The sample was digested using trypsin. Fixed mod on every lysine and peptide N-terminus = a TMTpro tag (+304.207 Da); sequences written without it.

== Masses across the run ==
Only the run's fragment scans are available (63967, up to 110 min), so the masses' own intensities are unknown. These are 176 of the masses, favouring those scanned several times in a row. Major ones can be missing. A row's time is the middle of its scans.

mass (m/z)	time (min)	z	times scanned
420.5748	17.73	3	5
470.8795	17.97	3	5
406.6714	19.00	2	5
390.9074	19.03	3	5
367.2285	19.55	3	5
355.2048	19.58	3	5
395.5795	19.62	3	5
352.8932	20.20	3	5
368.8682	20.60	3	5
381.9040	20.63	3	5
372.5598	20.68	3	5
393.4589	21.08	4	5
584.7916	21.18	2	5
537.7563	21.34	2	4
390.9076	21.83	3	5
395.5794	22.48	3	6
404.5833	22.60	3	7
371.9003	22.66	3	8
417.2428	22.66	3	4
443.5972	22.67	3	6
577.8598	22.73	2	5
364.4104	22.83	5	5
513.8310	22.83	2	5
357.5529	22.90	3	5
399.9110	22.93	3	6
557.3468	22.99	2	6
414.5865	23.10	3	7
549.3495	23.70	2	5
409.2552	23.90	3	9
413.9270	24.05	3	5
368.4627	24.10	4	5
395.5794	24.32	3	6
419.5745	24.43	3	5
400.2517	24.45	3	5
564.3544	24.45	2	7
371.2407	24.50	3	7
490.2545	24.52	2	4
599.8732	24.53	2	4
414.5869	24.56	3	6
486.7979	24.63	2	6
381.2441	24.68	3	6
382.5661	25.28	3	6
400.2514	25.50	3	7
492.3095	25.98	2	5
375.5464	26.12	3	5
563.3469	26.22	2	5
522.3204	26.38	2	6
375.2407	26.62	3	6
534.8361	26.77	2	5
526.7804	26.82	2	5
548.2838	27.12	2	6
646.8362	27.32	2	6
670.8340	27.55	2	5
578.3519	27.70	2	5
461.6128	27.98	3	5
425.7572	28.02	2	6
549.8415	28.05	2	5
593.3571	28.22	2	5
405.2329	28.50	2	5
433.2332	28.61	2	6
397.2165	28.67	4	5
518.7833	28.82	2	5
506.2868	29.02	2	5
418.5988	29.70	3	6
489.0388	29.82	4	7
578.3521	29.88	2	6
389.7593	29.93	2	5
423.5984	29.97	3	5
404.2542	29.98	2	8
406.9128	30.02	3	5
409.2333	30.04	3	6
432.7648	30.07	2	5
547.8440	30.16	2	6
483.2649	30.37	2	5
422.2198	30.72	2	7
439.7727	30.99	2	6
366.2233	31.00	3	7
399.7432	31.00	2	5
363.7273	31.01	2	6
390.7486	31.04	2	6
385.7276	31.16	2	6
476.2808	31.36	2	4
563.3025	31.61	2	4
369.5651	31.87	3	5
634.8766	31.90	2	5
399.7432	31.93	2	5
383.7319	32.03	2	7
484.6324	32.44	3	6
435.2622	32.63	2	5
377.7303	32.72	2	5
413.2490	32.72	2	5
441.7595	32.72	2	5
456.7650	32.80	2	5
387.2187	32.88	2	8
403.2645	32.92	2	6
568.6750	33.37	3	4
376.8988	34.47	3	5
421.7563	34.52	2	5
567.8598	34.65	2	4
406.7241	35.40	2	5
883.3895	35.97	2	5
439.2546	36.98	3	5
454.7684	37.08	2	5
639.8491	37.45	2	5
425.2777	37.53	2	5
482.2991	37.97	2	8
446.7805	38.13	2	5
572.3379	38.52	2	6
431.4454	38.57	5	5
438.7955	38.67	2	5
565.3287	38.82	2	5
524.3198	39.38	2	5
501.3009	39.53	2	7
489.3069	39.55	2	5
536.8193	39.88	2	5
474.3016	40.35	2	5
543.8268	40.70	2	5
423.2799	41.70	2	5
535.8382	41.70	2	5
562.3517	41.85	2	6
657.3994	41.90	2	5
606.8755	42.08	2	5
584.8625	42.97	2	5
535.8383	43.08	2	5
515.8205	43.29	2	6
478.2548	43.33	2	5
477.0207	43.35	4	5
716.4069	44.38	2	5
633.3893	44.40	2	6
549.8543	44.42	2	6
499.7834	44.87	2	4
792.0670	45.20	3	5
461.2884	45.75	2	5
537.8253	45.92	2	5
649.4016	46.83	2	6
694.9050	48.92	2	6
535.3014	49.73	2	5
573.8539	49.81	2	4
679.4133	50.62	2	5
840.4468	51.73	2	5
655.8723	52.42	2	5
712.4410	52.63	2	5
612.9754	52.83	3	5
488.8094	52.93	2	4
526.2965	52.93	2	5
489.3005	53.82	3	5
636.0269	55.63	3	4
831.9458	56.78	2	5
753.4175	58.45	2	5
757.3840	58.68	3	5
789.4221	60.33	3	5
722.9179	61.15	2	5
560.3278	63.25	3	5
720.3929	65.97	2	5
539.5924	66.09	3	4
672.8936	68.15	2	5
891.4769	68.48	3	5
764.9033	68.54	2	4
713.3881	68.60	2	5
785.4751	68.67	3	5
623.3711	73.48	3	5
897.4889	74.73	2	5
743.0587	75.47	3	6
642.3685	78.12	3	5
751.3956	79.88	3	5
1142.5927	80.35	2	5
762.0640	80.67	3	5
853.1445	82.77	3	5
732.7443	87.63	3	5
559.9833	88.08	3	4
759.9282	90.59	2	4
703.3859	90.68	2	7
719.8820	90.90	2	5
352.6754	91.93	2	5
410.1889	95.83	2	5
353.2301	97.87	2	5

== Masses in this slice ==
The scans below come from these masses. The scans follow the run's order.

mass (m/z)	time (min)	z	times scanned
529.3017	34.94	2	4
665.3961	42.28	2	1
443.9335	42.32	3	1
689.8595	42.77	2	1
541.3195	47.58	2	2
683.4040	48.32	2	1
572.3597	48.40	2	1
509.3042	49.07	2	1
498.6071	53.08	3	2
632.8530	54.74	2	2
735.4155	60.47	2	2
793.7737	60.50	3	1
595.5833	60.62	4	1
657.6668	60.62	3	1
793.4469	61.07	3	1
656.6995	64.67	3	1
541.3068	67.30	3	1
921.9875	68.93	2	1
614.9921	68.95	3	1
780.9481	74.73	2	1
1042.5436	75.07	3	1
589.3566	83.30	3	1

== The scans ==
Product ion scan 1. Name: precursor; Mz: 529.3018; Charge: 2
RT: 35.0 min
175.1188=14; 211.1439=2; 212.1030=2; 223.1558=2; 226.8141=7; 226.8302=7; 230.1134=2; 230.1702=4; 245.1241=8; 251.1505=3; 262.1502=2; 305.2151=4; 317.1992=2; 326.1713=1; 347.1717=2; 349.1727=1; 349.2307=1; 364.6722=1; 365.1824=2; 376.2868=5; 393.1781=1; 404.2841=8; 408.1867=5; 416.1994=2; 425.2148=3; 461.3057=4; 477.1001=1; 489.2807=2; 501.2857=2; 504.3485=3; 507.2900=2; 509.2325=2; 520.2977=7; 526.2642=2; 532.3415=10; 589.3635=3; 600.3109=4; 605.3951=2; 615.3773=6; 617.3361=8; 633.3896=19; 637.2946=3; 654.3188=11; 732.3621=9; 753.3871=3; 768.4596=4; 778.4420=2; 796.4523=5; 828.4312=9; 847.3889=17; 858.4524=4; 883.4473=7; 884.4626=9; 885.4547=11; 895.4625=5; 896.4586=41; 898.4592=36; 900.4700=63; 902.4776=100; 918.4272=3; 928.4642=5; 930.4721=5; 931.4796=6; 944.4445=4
Leading candidate: VGATYSR
Assignment confidence: 99%
Assigned peaks: y_1 175.1188, internal-GAT-H2O 212.1030, internal-GAT 230.1134, y_2-NH3 245.1241, y_2 262.1502, tag ion 305.2151, a_1 376.2868, internal-GATY 393.1781, b_1 404.2841, y_3-NH3 408.1867, y_3 425.2148, b_2 461.3057, a_3 504.3485, y_4-NH3 509.2325, precursor-H2O++ 520.2977, y_4 526.2642, b_3 532.3415, a_4 605.3951, b_4-H2O 615.3773, b_4 633.3896, y_6-NH3 637.2946, y_6 654.3188, a_5 768.4596, b_5-H2O 778.4420, b_5 796.4523

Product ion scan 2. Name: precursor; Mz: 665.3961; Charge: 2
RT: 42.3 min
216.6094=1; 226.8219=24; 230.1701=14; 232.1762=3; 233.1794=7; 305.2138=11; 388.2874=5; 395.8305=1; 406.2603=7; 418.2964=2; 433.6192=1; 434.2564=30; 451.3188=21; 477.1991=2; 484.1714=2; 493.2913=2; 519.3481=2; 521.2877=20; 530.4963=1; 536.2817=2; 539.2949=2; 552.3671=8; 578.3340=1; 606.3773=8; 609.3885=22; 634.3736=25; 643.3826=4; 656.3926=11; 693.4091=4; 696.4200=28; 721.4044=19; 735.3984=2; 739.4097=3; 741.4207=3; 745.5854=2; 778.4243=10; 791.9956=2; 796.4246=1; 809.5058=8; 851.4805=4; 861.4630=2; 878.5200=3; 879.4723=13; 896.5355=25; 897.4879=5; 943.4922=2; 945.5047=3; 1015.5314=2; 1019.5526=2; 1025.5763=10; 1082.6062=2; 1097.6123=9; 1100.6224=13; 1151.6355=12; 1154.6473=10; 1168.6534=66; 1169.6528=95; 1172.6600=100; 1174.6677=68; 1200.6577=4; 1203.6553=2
Leading candidate: ESLSGTK
Assignment confidence: 99%
Assigned peaks: tag ion 305.2138, a_1 406.2603, b_1 434.2564, y_1 451.3188, a_2 493.2913, b_2 521.2877, y_2 552.3671, a_3 606.3773, y_3 609.3885, b_3 634.3736, precursor-H2O++ 656.3926, a_4 693.4091, y_4 696.4200, b_4 721.4044, b_5 778.4243, y_5 809.5058, a_6 851.4805, b_6-H2O 861.4630, y_6-H2O 878.5200, b_6 879.4723, y_6 896.5355

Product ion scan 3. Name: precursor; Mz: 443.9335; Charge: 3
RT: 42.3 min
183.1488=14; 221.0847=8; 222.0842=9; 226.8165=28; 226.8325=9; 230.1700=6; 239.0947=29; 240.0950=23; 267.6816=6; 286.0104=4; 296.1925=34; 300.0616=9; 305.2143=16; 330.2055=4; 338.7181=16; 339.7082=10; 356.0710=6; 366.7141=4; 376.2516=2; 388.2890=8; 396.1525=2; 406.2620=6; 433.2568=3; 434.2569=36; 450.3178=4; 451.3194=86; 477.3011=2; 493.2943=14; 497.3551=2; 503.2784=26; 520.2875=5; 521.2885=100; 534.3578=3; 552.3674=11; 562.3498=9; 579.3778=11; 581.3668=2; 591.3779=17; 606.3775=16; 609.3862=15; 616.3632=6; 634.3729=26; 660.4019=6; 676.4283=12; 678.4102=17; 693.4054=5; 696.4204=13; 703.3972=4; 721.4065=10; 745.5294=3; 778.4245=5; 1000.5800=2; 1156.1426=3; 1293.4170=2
Same neutral mass as scan 2, in a different charge state and at about the same time. Recurring here: scan 2's b_2, b_3, b_4, b_5, y_1, y_2, y_3 and y_4.
Leading candidate: ESLSGTK
Assignment confidence: 99%
Assigned peaks: y_2-H2O++ 267.6816, y_3-H2O++ 296.1925, tag ion 305.2143, y_4-H2O++ 339.7082, a_1 406.2620, b_1 434.2569, y_1 451.3194, a_2 493.2943, b_2-H2O 503.2784, b_2 521.2885, y_2-H2O 534.3578, y_2 552.3674, y_3-H2O 591.3779, a_3 606.3775, y_3 609.3862, b_3-H2O 616.3632, b_3 634.3729, y_4-H2O 678.4102, a_4 693.4054, y_4 696.4204, b_4-H2O 703.3972, b_4 721.4065, b_5 778.4245

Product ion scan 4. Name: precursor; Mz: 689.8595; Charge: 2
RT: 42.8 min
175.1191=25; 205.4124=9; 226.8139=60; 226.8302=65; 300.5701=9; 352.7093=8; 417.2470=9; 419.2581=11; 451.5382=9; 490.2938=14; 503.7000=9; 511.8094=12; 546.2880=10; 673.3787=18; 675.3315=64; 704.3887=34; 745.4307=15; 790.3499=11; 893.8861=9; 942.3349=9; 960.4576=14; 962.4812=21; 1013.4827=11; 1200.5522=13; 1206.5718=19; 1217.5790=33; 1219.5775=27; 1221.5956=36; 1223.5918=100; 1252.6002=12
Leading candidate: NAVDEEIER
Assignment confidence: 99%
Assigned peaks: y_1 175.1191, y_3 417.2470, b_1 419.2581, b_2 490.2938, y_4 546.2880, y_5 675.3315, b_4 704.3887, y_6 790.3499, y_8 960.4576, b_6 962.4812

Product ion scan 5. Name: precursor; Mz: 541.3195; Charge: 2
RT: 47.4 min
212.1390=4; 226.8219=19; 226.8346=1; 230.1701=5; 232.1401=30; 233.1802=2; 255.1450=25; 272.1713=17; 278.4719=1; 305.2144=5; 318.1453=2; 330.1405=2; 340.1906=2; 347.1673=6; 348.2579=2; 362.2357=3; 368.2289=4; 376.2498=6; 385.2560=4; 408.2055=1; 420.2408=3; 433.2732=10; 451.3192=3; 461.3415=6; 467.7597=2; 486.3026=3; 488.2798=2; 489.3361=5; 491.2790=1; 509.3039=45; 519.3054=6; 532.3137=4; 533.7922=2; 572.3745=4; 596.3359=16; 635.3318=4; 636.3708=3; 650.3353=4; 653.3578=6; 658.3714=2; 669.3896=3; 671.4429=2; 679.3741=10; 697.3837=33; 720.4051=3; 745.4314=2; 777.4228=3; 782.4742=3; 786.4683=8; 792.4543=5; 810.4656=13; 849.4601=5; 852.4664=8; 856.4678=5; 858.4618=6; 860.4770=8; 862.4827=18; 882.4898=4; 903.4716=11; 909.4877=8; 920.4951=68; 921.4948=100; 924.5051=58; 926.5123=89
Leading candidate: GAYTLPR
Assignment confidence: 95%
Assigned peaks: y_2-NH3 255.1450, y_2 272.1713, tag ion 305.2144, b_1 362.2357, y_3-NH3 368.2289, y_3 385.2560, b_2 433.2732, y_4 486.3026, precursor-H2O++ 532.3137, b_3 596.3359, a_4 669.3896, b_4-H2O 679.3741, b_4 697.3837, y_6 720.4051, a_5 782.4742, b_5-H2O 792.4543, b_5 810.4656

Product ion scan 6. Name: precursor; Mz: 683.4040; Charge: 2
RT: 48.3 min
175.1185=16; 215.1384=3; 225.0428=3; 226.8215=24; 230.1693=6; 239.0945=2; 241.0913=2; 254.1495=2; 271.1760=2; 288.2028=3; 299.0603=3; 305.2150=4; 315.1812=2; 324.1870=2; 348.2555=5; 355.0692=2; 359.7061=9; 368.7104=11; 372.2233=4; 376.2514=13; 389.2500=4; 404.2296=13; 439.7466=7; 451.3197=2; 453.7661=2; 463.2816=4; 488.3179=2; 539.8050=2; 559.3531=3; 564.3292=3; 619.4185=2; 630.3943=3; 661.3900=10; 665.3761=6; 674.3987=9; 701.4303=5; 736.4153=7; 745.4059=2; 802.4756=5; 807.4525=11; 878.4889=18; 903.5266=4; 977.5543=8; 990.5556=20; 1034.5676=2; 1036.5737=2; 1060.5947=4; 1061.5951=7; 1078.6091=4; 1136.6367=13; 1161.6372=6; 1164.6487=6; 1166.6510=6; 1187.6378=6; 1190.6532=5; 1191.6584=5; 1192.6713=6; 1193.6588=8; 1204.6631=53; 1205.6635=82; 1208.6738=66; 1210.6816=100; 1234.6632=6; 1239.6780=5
Leading candidate: ASTTAAAVTLR
Assignment confidence: 99%
Assigned peaks: y_1 175.1185, y_2-NH3 271.1760, y_2 288.2028, tag ion 305.2150, a_1 348.2555, y_3-NH3 372.2233, b_1 376.2514, y_3 389.2500, b_2 463.2816, y_4 488.3179, y_5 559.3531, b_3 564.3292, y_6 630.3943, b_4 665.3761, precursor-H2O++ 674.3987, y_7 701.4303, b_5 736.4153, y_8 802.4756, b_6 807.4525, b_7 878.4889, y_9 903.5266, b_8 977.5543, y_10 990.5556, b_9-H2O 1060.5947, b_9 1078.6091

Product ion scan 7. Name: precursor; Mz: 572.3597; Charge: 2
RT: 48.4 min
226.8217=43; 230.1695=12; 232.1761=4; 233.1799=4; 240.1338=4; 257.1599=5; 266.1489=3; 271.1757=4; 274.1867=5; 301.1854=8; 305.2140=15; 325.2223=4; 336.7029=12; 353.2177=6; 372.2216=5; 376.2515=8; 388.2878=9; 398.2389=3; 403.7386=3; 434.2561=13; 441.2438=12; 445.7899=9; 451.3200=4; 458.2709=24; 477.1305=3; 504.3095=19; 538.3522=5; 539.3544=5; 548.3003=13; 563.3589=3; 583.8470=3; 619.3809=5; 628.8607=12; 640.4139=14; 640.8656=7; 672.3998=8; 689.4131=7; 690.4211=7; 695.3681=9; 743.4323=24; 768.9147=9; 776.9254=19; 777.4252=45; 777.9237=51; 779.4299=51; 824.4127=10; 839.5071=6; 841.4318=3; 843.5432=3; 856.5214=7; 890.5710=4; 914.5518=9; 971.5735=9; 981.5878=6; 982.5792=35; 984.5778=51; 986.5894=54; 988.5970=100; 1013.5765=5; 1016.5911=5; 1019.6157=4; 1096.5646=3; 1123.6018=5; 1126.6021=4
Leading candidate: AQPAAIIR
Assignment confidence: 70%
Assigned peaks: y_2-NH3 271.1757, tag ion 305.2140, b_1 376.2515, b_2 504.3095, precursor-H2O++ 563.3589, y_6 640.4139, b_4 672.3998, b_5 743.4323, b_6 856.5214

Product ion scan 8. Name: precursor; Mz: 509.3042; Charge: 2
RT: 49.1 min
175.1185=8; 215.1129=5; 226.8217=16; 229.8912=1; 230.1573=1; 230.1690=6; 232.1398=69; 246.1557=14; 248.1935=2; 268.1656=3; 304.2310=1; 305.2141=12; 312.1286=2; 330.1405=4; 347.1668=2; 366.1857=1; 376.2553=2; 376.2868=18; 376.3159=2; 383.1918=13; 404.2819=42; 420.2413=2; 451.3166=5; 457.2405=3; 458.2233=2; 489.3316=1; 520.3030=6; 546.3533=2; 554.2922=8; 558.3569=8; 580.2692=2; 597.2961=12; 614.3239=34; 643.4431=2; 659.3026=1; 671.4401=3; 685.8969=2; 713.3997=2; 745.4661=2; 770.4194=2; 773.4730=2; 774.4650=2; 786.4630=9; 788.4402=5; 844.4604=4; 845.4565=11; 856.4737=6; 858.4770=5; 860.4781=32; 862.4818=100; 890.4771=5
Leading candidate: VPGIDGR
Assignment confidence: 60%
Assigned peaks: y_1 175.1185, y_2-NH3 215.1129, y_2 232.1398, internal-PGI 268.1656, tag ion 305.2141, y_3-NH3 330.1405, y_3 347.1668, a_1 376.2868, internal-PGID 383.1918, b_1 404.2819, b_3 558.3569, y_6-NH3 597.2961, y_6 614.3239, a_4 643.4431, b_4 671.4401, b_5 786.4630

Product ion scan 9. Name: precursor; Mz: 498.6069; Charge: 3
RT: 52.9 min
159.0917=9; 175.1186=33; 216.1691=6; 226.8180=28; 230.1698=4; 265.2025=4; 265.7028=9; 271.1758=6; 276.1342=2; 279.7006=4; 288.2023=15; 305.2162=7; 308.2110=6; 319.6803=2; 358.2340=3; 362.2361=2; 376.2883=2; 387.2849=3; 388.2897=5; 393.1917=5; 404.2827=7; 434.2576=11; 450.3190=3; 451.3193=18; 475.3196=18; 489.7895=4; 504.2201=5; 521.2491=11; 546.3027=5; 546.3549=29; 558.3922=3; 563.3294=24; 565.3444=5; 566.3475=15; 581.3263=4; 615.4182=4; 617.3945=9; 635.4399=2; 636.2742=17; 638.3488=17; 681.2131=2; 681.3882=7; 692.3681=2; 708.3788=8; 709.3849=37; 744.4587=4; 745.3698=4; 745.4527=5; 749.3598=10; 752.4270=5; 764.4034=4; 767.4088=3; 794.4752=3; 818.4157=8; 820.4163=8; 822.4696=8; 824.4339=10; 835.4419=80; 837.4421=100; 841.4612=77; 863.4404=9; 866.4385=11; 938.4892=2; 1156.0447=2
Leading candidate: VAAAQLDQSMR
Assignment confidence: 99%
Assigned peaks: y_1 175.1186, tag ion 305.2162, a_1 376.2883, y_3 393.1917, b_1 404.2827, b_2 475.3196, y_4-NH3 504.2201, y_4 521.2491, b_3 546.3549, b_4 617.3945, y_5 636.2742, b_5 745.4527, y_6 749.3598

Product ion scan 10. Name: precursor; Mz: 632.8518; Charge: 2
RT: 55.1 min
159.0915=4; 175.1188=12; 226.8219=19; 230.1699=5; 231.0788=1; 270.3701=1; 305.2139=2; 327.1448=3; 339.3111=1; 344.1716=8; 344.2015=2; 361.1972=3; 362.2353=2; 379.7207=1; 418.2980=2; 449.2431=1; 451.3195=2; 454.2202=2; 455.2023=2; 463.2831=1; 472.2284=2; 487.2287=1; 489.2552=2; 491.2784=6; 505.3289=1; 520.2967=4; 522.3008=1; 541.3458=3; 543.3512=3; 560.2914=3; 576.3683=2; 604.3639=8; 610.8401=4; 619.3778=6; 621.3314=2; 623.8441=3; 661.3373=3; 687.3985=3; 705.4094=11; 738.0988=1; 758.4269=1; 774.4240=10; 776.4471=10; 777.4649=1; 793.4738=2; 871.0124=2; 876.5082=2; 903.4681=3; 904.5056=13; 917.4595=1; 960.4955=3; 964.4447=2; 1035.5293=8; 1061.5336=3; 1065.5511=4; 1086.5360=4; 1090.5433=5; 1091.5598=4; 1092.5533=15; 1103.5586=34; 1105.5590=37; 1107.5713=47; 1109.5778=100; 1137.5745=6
Leading candidate: GELTAQWR
Assignment confidence: 99%
Assigned peaks: immonium W 159.0915, y_1 175.1188, tag ion 305.2139, y_2-NH3 344.1716, y_2 361.1972, b_1 362.2353, a_2 463.2831, y_3-NH3 472.2284, internal-TAQW 487.2287, y_3 489.2552, b_2 491.2784, y_4 560.2914, a_3 576.3683, b_3 604.3639, precursor-H2O++ 623.8441, y_5 661.3373, b_4-H2O 687.3985, b_4 705.4094, y_6 774.4240, b_5 776.4471, a_6 876.5082, y_7 903.4681, b_6 904.5056

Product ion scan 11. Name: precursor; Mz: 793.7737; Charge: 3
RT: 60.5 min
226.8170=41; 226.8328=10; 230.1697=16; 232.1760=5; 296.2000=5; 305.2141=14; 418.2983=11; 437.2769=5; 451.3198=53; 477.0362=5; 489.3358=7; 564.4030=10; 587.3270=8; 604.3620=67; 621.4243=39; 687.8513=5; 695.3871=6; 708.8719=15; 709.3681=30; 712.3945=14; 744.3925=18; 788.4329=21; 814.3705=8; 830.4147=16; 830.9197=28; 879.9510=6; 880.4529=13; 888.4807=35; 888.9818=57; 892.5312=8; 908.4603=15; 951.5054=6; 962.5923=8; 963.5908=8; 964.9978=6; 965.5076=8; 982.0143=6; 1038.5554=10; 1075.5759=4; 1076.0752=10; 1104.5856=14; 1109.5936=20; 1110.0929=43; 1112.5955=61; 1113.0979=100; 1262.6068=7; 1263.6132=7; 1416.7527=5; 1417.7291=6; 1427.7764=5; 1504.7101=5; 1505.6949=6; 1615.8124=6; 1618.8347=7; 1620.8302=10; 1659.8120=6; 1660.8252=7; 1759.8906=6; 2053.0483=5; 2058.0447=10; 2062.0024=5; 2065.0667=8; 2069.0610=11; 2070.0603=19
Leading candidate: LADLRGQN(deam)EDQNVGIK
Assignment confidence: 65%
Other contenders: LADLRGQ(deam)NEDQNVGIK - 25%
Assigned peaks for the first candidate: tag ion 305.2141, b_1 418.2983, b_5++ 437.2769, y_1 451.3198, b_2 489.3358, y_2 564.4030, b_8++ 587.3270, b_3 604.3620, y_3 621.4243, b_10++ 709.3681, b_12++ 830.4147, b_12++ 13C 830.9197, b_13++ 879.9510, y_13++ 888.4807, y_13++ 13C 888.9818, b_14++ 908.4603, y_6 962.5923, y_6 13C 963.5908, b_15++ 964.9978, b_15++ 13C 965.5076, b_10 1417.7291, b_12 1659.8120, b_12 13C 1660.8252

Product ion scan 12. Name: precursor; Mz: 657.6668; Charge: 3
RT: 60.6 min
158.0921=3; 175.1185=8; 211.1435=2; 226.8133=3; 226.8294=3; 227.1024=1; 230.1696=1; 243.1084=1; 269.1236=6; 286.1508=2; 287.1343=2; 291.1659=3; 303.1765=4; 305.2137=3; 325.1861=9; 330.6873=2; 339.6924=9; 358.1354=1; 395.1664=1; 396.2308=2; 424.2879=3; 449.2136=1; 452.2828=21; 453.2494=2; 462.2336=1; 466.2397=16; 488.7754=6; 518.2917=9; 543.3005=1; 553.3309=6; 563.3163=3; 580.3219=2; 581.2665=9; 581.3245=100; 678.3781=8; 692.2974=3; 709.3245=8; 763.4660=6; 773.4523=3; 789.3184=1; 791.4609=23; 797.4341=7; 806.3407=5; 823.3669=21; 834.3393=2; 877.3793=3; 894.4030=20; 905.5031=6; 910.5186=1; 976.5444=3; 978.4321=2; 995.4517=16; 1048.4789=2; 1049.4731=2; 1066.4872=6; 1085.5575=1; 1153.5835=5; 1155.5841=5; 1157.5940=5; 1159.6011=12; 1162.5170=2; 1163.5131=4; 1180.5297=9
Leading candidate: FEPLNATANQDYQR
Assignment confidence: 99%
Assigned peaks: y_1-NH3 158.0921, y_1 175.1185, internal-PL 211.1435, internal-EP 227.1024, internal-NQ 243.1084, internal-NAT-H2O 269.1236, y_2-NH3 286.1508, internal-NAT 287.1343, y_2 303.1765, tag ion 305.2137, internal-PLN 325.1861, internal-NQD 358.1354, a_1 424.2879, y_3-NH3 449.2136, b_1 452.2828, y_3 466.2397, a_2 553.3309, b_2-H2O 563.3163, y_4 581.2665, b_2 581.3245, b_3 678.3781, y_5-NH3 692.2974, y_5 709.3245, a_4 763.4660, b_4-H2O 773.4523, b_4 791.4609, y_6-NH3 806.3407, y_6 823.3669, y_7-NH3 877.3793, y_7 894.4030, b_5 905.5031, b_6 976.5444, y_8-NH3 978.4321, y_8 995.4517, y_9-H2O 1048.4789, y_9-H2O 13C 1049.4731, y_9 1066.4872, y_10-H2O 1162.5170, y_10-NH3 1163.5131, y_10 1180.5297

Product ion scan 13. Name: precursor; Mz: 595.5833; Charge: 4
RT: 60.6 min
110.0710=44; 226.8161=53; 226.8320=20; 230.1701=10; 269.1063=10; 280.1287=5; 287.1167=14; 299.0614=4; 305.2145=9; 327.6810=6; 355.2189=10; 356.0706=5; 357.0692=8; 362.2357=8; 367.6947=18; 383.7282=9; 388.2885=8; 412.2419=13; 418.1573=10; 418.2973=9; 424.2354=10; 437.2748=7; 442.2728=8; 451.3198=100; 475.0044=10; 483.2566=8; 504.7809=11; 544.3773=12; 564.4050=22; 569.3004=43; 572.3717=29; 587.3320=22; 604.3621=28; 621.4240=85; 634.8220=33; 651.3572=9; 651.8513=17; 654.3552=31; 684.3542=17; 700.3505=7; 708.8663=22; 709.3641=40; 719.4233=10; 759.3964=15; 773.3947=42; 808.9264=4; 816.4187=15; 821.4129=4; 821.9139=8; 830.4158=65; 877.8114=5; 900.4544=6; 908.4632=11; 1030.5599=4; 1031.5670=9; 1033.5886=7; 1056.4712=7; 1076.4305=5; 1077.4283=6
Leading candidate: LADLRGQN(deam)EDQNVGIK
Assignment confidence: 65%
Other contenders: LADLRGQ(deam)NEDQNVGIK - 30%
Assigned peaks for the first candidate: tag ion 305.2145, b_1 418.2973, b_5++ 437.2748, y_1 451.3198, y_2 564.4050, b_8++ 587.3320, b_3 604.3621, y_3 621.4240, b_9++ 651.8513, b_10++ 709.3641, b_11++ 773.3947, b_12-H2O++ 821.4129, b_12-H2O++ 13C 821.9139, b_12++ 830.4158, b_14++ 908.4632

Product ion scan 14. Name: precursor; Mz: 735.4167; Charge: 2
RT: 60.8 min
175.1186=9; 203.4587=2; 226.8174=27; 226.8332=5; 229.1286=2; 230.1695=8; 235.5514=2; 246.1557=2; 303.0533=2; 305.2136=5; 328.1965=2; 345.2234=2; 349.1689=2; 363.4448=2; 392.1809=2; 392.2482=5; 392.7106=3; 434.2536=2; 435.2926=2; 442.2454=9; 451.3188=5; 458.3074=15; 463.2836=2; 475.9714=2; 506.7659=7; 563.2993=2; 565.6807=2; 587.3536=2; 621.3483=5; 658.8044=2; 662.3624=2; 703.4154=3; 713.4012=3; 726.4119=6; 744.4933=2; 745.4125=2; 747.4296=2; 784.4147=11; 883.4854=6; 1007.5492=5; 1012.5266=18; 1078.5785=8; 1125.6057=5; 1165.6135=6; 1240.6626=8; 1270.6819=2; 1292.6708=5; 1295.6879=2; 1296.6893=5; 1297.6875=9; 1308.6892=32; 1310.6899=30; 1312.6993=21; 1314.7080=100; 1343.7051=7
Leading candidate: SAGTYVQ(deam)IVAR
Assignment confidence: 99%
Assigned peaks: y_1 175.1186, y_2-NH3 229.1286, y_2 246.1557, tag ion 305.2136, y_3-NH3 328.1965, y_3 345.2234, internal-YVQ(deam) 392.1809, b_1 392.2482, a_2 435.2926, y_4 458.3074, b_2 463.2836, y_5 587.3536, b_4 621.3483, precursor-H2O++ 726.4119, b_5 784.4147, b_6 883.4854, y_9 1007.5492, b_7 1012.5266, y_10 1078.5785, b_8 1125.6057

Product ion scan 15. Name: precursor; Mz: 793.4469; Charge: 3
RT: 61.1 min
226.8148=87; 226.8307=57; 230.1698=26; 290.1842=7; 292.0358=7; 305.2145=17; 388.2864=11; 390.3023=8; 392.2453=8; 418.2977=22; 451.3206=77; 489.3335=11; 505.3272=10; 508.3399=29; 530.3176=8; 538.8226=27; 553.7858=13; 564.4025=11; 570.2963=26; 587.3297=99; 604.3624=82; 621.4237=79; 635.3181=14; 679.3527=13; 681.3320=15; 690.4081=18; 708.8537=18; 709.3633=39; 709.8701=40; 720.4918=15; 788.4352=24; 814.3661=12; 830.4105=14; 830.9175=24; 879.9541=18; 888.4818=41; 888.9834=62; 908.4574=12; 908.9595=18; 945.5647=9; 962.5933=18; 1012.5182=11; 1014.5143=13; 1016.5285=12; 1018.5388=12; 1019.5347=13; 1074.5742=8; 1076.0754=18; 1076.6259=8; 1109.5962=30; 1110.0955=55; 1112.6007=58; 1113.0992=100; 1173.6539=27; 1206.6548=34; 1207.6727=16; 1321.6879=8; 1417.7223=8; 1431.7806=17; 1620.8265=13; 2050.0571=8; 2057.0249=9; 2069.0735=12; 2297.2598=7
Leading candidate: LADLRGQNEDQNVGIK
Assignment confidence: 99%
Assigned peaks: tag ion 305.2145, a_1 390.3023, b_1 418.2977, y_1 451.3206, b_2 489.3335, y_2 564.4025, b_3 604.3624, y_3 621.4237, y_4 720.4918, y_6-NH3 945.5647, y_6 962.5933, y_8 1206.6548

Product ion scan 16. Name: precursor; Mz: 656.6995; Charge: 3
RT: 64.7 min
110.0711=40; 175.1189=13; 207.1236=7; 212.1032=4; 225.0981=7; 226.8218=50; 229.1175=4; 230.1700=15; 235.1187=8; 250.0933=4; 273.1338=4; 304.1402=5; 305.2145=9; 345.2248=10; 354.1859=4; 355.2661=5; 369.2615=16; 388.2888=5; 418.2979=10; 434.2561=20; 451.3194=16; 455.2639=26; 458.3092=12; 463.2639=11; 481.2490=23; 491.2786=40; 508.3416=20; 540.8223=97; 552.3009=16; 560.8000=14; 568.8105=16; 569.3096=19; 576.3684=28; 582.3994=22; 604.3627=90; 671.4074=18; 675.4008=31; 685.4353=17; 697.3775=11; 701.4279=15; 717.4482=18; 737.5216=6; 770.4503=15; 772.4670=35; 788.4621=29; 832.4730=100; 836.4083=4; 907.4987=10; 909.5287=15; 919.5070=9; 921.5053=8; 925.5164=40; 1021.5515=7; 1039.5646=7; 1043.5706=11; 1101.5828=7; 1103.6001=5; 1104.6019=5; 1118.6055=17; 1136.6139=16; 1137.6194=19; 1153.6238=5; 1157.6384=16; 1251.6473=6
Leading candidate: EGLIDPNH(ox)SVQIGIR
Assignment confidence: 70%
Assigned peaks: immonium H 110.0711, y_1 175.1189, internal-PN 212.1032, internal-ID 229.1175, tag ion 305.2145, y_3 345.2248, b_1 434.2561, y_4 458.3092, y_8++ 463.2639, b_2 491.2786, y_10++ 568.8105, y_10++ 13C 569.3096, a_3 576.3684, b_3 604.3627, y_6 685.4353, b_4 717.4482, y_7 772.4670, b_5 832.4730, y_8 925.5164, y_9-H2O 1021.5515, y_9 1039.5646, b_7 1043.5706, y_10-H2O 1118.6055, y_10 1136.6139, y_10 13C 1137.6194, y_11 1251.6473

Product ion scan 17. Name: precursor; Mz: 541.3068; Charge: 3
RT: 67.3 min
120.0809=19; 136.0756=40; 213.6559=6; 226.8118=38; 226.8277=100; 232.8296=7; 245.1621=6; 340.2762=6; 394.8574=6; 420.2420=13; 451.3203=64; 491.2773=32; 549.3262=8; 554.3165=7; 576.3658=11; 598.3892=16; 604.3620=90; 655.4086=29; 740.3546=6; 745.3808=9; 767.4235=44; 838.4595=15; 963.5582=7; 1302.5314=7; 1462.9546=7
Leading candidate: DALYAEGFK
Assignment confidence: 99%
Assigned peaks: immonium F 120.0809, immonium Y 136.0756, b_1 420.2420, y_1 451.3203, b_2 491.2773, a_3 576.3658, y_2 598.3892, b_3 604.3620, y_3 655.4086, b_4 767.4235, b_5 838.4595

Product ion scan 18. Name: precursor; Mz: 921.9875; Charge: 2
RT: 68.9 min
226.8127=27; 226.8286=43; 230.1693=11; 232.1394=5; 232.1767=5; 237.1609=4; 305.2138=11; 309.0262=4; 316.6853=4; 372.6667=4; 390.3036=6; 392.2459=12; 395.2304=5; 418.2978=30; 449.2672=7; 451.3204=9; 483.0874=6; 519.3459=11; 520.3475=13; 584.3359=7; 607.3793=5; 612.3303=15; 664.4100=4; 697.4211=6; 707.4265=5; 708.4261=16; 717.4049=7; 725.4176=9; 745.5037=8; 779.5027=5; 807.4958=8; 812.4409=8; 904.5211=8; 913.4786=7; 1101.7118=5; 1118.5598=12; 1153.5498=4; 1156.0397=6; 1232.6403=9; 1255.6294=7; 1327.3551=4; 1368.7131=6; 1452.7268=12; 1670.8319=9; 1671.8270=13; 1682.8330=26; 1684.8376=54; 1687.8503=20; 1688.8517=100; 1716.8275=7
Leading candidate: SGYISQGEQLMIGR
Assignment confidence: 90%
Assigned peaks: y_2 232.1394, tag ion 305.2138, b_1 392.2459, b_2 449.2672, a_3 584.3359, b_3 612.3303, a_4 697.4211, y_6 717.4049, b_4 725.4176, b_5 812.4409, precursor-NH3++ 913.4786, y_10 1118.5598

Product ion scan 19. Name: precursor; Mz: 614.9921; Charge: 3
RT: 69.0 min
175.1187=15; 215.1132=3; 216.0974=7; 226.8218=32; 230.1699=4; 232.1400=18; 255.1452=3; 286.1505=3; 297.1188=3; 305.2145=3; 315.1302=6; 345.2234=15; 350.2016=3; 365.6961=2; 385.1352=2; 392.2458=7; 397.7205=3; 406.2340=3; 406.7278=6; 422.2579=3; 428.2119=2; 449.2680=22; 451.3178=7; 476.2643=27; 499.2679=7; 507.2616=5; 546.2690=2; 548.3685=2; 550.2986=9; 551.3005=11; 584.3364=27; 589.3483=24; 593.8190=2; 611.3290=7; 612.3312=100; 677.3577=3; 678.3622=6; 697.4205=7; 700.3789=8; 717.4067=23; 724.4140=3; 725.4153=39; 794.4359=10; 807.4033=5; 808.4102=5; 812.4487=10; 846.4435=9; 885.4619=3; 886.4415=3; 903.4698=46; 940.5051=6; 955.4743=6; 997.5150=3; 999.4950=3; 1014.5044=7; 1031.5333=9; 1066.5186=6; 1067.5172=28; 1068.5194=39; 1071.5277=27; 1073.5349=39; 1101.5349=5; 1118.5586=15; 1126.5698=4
The same neutral mass as scan 18, in a different charge state and at about the same time. The peaks in common include that scan's b_1, b_2, b_3, b_4, b_5, y_2, y_6 and y_10.
Leading candidate: SGYISQGEQLMIGR
Assignment confidence: 99%
Assigned peaks: y_1 175.1187, y_2-NH3 215.1132, internal-SQ 216.0974, y_2 232.1400, internal-QGE-H2O 297.1188, tag ion 305.2145, internal-QGE 315.1302, y_3 345.2234, b_1 392.2458, internal-GEQL 428.2119, b_2 449.2680, y_4 476.2643, y_9-H2O++ 507.2616, a_3 584.3364, y_5 589.3483, b_3 612.3312, a_4 697.4205, y_6-NH3 700.3789, y_6 717.4067, b_4 725.4153, b_5-H2O 794.4359, b_5 812.4487, y_7 846.4435, y_8-H2O 885.4619, y_8-NH3 886.4415, y_8 903.4698, b_6 940.5051, y_9-NH3 1014.5044, y_9 1031.5333, y_10-NH3 1101.5349, y_10 1118.5586, b_8 1126.5698

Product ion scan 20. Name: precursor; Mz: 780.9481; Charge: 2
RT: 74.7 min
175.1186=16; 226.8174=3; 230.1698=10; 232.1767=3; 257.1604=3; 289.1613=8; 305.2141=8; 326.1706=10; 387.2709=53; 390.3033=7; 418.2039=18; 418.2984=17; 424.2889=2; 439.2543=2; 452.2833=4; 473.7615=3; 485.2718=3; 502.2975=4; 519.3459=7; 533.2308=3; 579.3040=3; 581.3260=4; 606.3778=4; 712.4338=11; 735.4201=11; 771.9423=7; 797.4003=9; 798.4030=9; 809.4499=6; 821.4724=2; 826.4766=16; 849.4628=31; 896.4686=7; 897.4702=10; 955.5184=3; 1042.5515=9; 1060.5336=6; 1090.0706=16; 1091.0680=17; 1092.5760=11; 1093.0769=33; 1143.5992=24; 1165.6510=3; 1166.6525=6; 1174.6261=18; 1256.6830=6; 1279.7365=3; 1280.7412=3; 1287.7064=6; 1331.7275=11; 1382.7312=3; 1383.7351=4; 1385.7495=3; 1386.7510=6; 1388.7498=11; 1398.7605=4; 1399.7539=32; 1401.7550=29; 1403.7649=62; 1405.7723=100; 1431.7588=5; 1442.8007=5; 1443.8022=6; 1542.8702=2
Leading candidate: LTSENPIDLVR
Assignment confidence: 99%
Assigned peaks: y_1 175.1186, y_2-NH3 257.1604, tag ion 305.2141, internal-PID 326.1706, y_3 387.2709, a_1 390.3033, b_1 418.2984, internal-PIDL 439.2543, y_4-NH3 485.2718, y_4 502.2975, b_2 519.3459, b_3 606.3778, y_6 712.4338, b_4 735.4201, precursor-H2O++ 771.9423, y_7-NH3 809.4499, a_5 821.4724, y_7 826.4766, b_5 849.4628, y_8 955.5184, y_9 1042.5515, y_10 1143.5992, b_8 1174.6261, b_9 1287.7064
Probable co-eluting peptide: FESEVYILSKDEGGR [z=3] - y_3 289.1613, y_4 418.2039, y_5 533.2308, b_2 581.3260, b_4 797.4003, b_5 896.4686, y_8 1165.6510

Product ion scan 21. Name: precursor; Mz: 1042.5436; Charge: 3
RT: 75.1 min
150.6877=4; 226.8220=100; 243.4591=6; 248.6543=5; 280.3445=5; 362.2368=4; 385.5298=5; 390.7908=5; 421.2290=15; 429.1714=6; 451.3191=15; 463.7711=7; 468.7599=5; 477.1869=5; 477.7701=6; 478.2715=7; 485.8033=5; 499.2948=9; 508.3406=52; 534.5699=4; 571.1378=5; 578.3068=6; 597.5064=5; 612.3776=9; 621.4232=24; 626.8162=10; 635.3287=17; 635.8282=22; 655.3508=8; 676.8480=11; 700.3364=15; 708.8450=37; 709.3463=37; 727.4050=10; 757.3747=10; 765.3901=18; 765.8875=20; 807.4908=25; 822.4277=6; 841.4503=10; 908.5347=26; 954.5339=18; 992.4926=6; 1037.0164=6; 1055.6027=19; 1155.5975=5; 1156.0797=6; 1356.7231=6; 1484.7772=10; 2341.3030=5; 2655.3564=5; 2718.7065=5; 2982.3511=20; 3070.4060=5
Leading candidate: GHLDNISNNM(ox)LLGADNAFTGEIGK
Assignment confidence: 99%
Assigned peaks: b_1 362.2368, b_5++ 421.2290, y_1 451.3191, b_6-H2O++ 468.7599, b_6++ 477.7701, b_2 499.2948, y_2 508.3406, b_8++ 578.3068, b_3 612.3776, y_3 621.4232, b_9-NH3++ 626.8162, b_9++ 635.3287, b_9++ 13C 635.8282, b_10-NH3++ 700.3364, b_10++ 708.8450, b_10++ 13C 709.3463, b_4 727.4050, b_11++ 765.3901, b_11++ 13C 765.8875, y_5 807.4908, b_5 841.4503, y_6 908.5347, b_6 954.5339, y_7 1055.6027, b_8 1155.5975

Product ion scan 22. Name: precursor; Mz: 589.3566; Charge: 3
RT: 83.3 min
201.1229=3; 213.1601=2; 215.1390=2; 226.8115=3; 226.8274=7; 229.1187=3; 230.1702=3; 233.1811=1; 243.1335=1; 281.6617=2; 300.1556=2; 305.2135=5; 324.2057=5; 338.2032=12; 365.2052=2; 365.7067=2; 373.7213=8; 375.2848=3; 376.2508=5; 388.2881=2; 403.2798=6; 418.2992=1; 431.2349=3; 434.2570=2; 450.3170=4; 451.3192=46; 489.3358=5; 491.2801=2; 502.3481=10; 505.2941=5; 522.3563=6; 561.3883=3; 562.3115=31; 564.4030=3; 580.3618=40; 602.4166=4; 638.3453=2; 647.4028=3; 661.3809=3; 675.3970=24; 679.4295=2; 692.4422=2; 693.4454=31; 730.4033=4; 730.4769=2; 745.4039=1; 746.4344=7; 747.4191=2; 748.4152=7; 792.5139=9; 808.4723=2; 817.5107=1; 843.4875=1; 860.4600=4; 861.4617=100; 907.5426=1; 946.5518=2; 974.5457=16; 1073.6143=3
Leading candidate: AEGIADIVLEK
Assignment confidence: 99%
Assigned peaks: internal-DI-CO 201.1229, internal-IV 213.1601, internal-LE-CO 215.1390, internal-DI 229.1187, internal-LE 243.1335, internal-EGI 300.1556, tag ion 305.2135, b_1 376.2508, y_1 451.3192, b_2 505.2941, b_3 562.3115, y_2 580.3618, a_4 647.4028, b_4 675.3970, y_3 693.4454, b_5 746.4344, y_4 792.5139, b_6 861.4617, a_7 946.5518, b_7 974.5457, b_8 1073.6143
Probable co-eluting peptide: ELNSIVEDLK [z=3] - y_2 564.4030, b_3 661.3809, y_3 679.4295, b_4 748.4152, y_4 808.4723, y_5 907.5426

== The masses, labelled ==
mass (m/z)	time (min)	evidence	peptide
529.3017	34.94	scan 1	VGATYSR
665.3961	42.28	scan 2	ESLSGTK
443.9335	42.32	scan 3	ESLSGTK
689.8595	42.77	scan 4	NAVDEEIER
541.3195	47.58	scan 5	GAYTLPR
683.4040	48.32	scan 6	ASTTAAAVTLR
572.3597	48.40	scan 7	AQPAAIIR (uncertain)
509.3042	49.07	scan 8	VPGIDGR (uncertain)
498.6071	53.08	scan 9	VAAAQLDQSMR
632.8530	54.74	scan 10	GELTAQWR
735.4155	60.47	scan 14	SAGTYVQ(deam)IVAR
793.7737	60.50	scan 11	LADLRGQN(deam)EDQNVGIK (site uncertain)
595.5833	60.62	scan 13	LADLRGQN(deam)EDQNVGIK (site uncertain)
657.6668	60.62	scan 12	FEPLNATANQDYQR
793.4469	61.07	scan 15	LADLRGQNEDQNVGIK
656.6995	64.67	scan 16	EGLIDPNH(ox)SVQIGIR (uncertain)
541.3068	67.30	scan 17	DALYAEGFK
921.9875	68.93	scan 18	SGYISQGEQLMIGR
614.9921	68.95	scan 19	SGYISQGEQLMIGR
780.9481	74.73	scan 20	LTSENPIDLVR
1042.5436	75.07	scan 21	GHLDNISNNM(ox)LLGADNAFTGEIGK
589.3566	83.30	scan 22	AEGIADIVLEK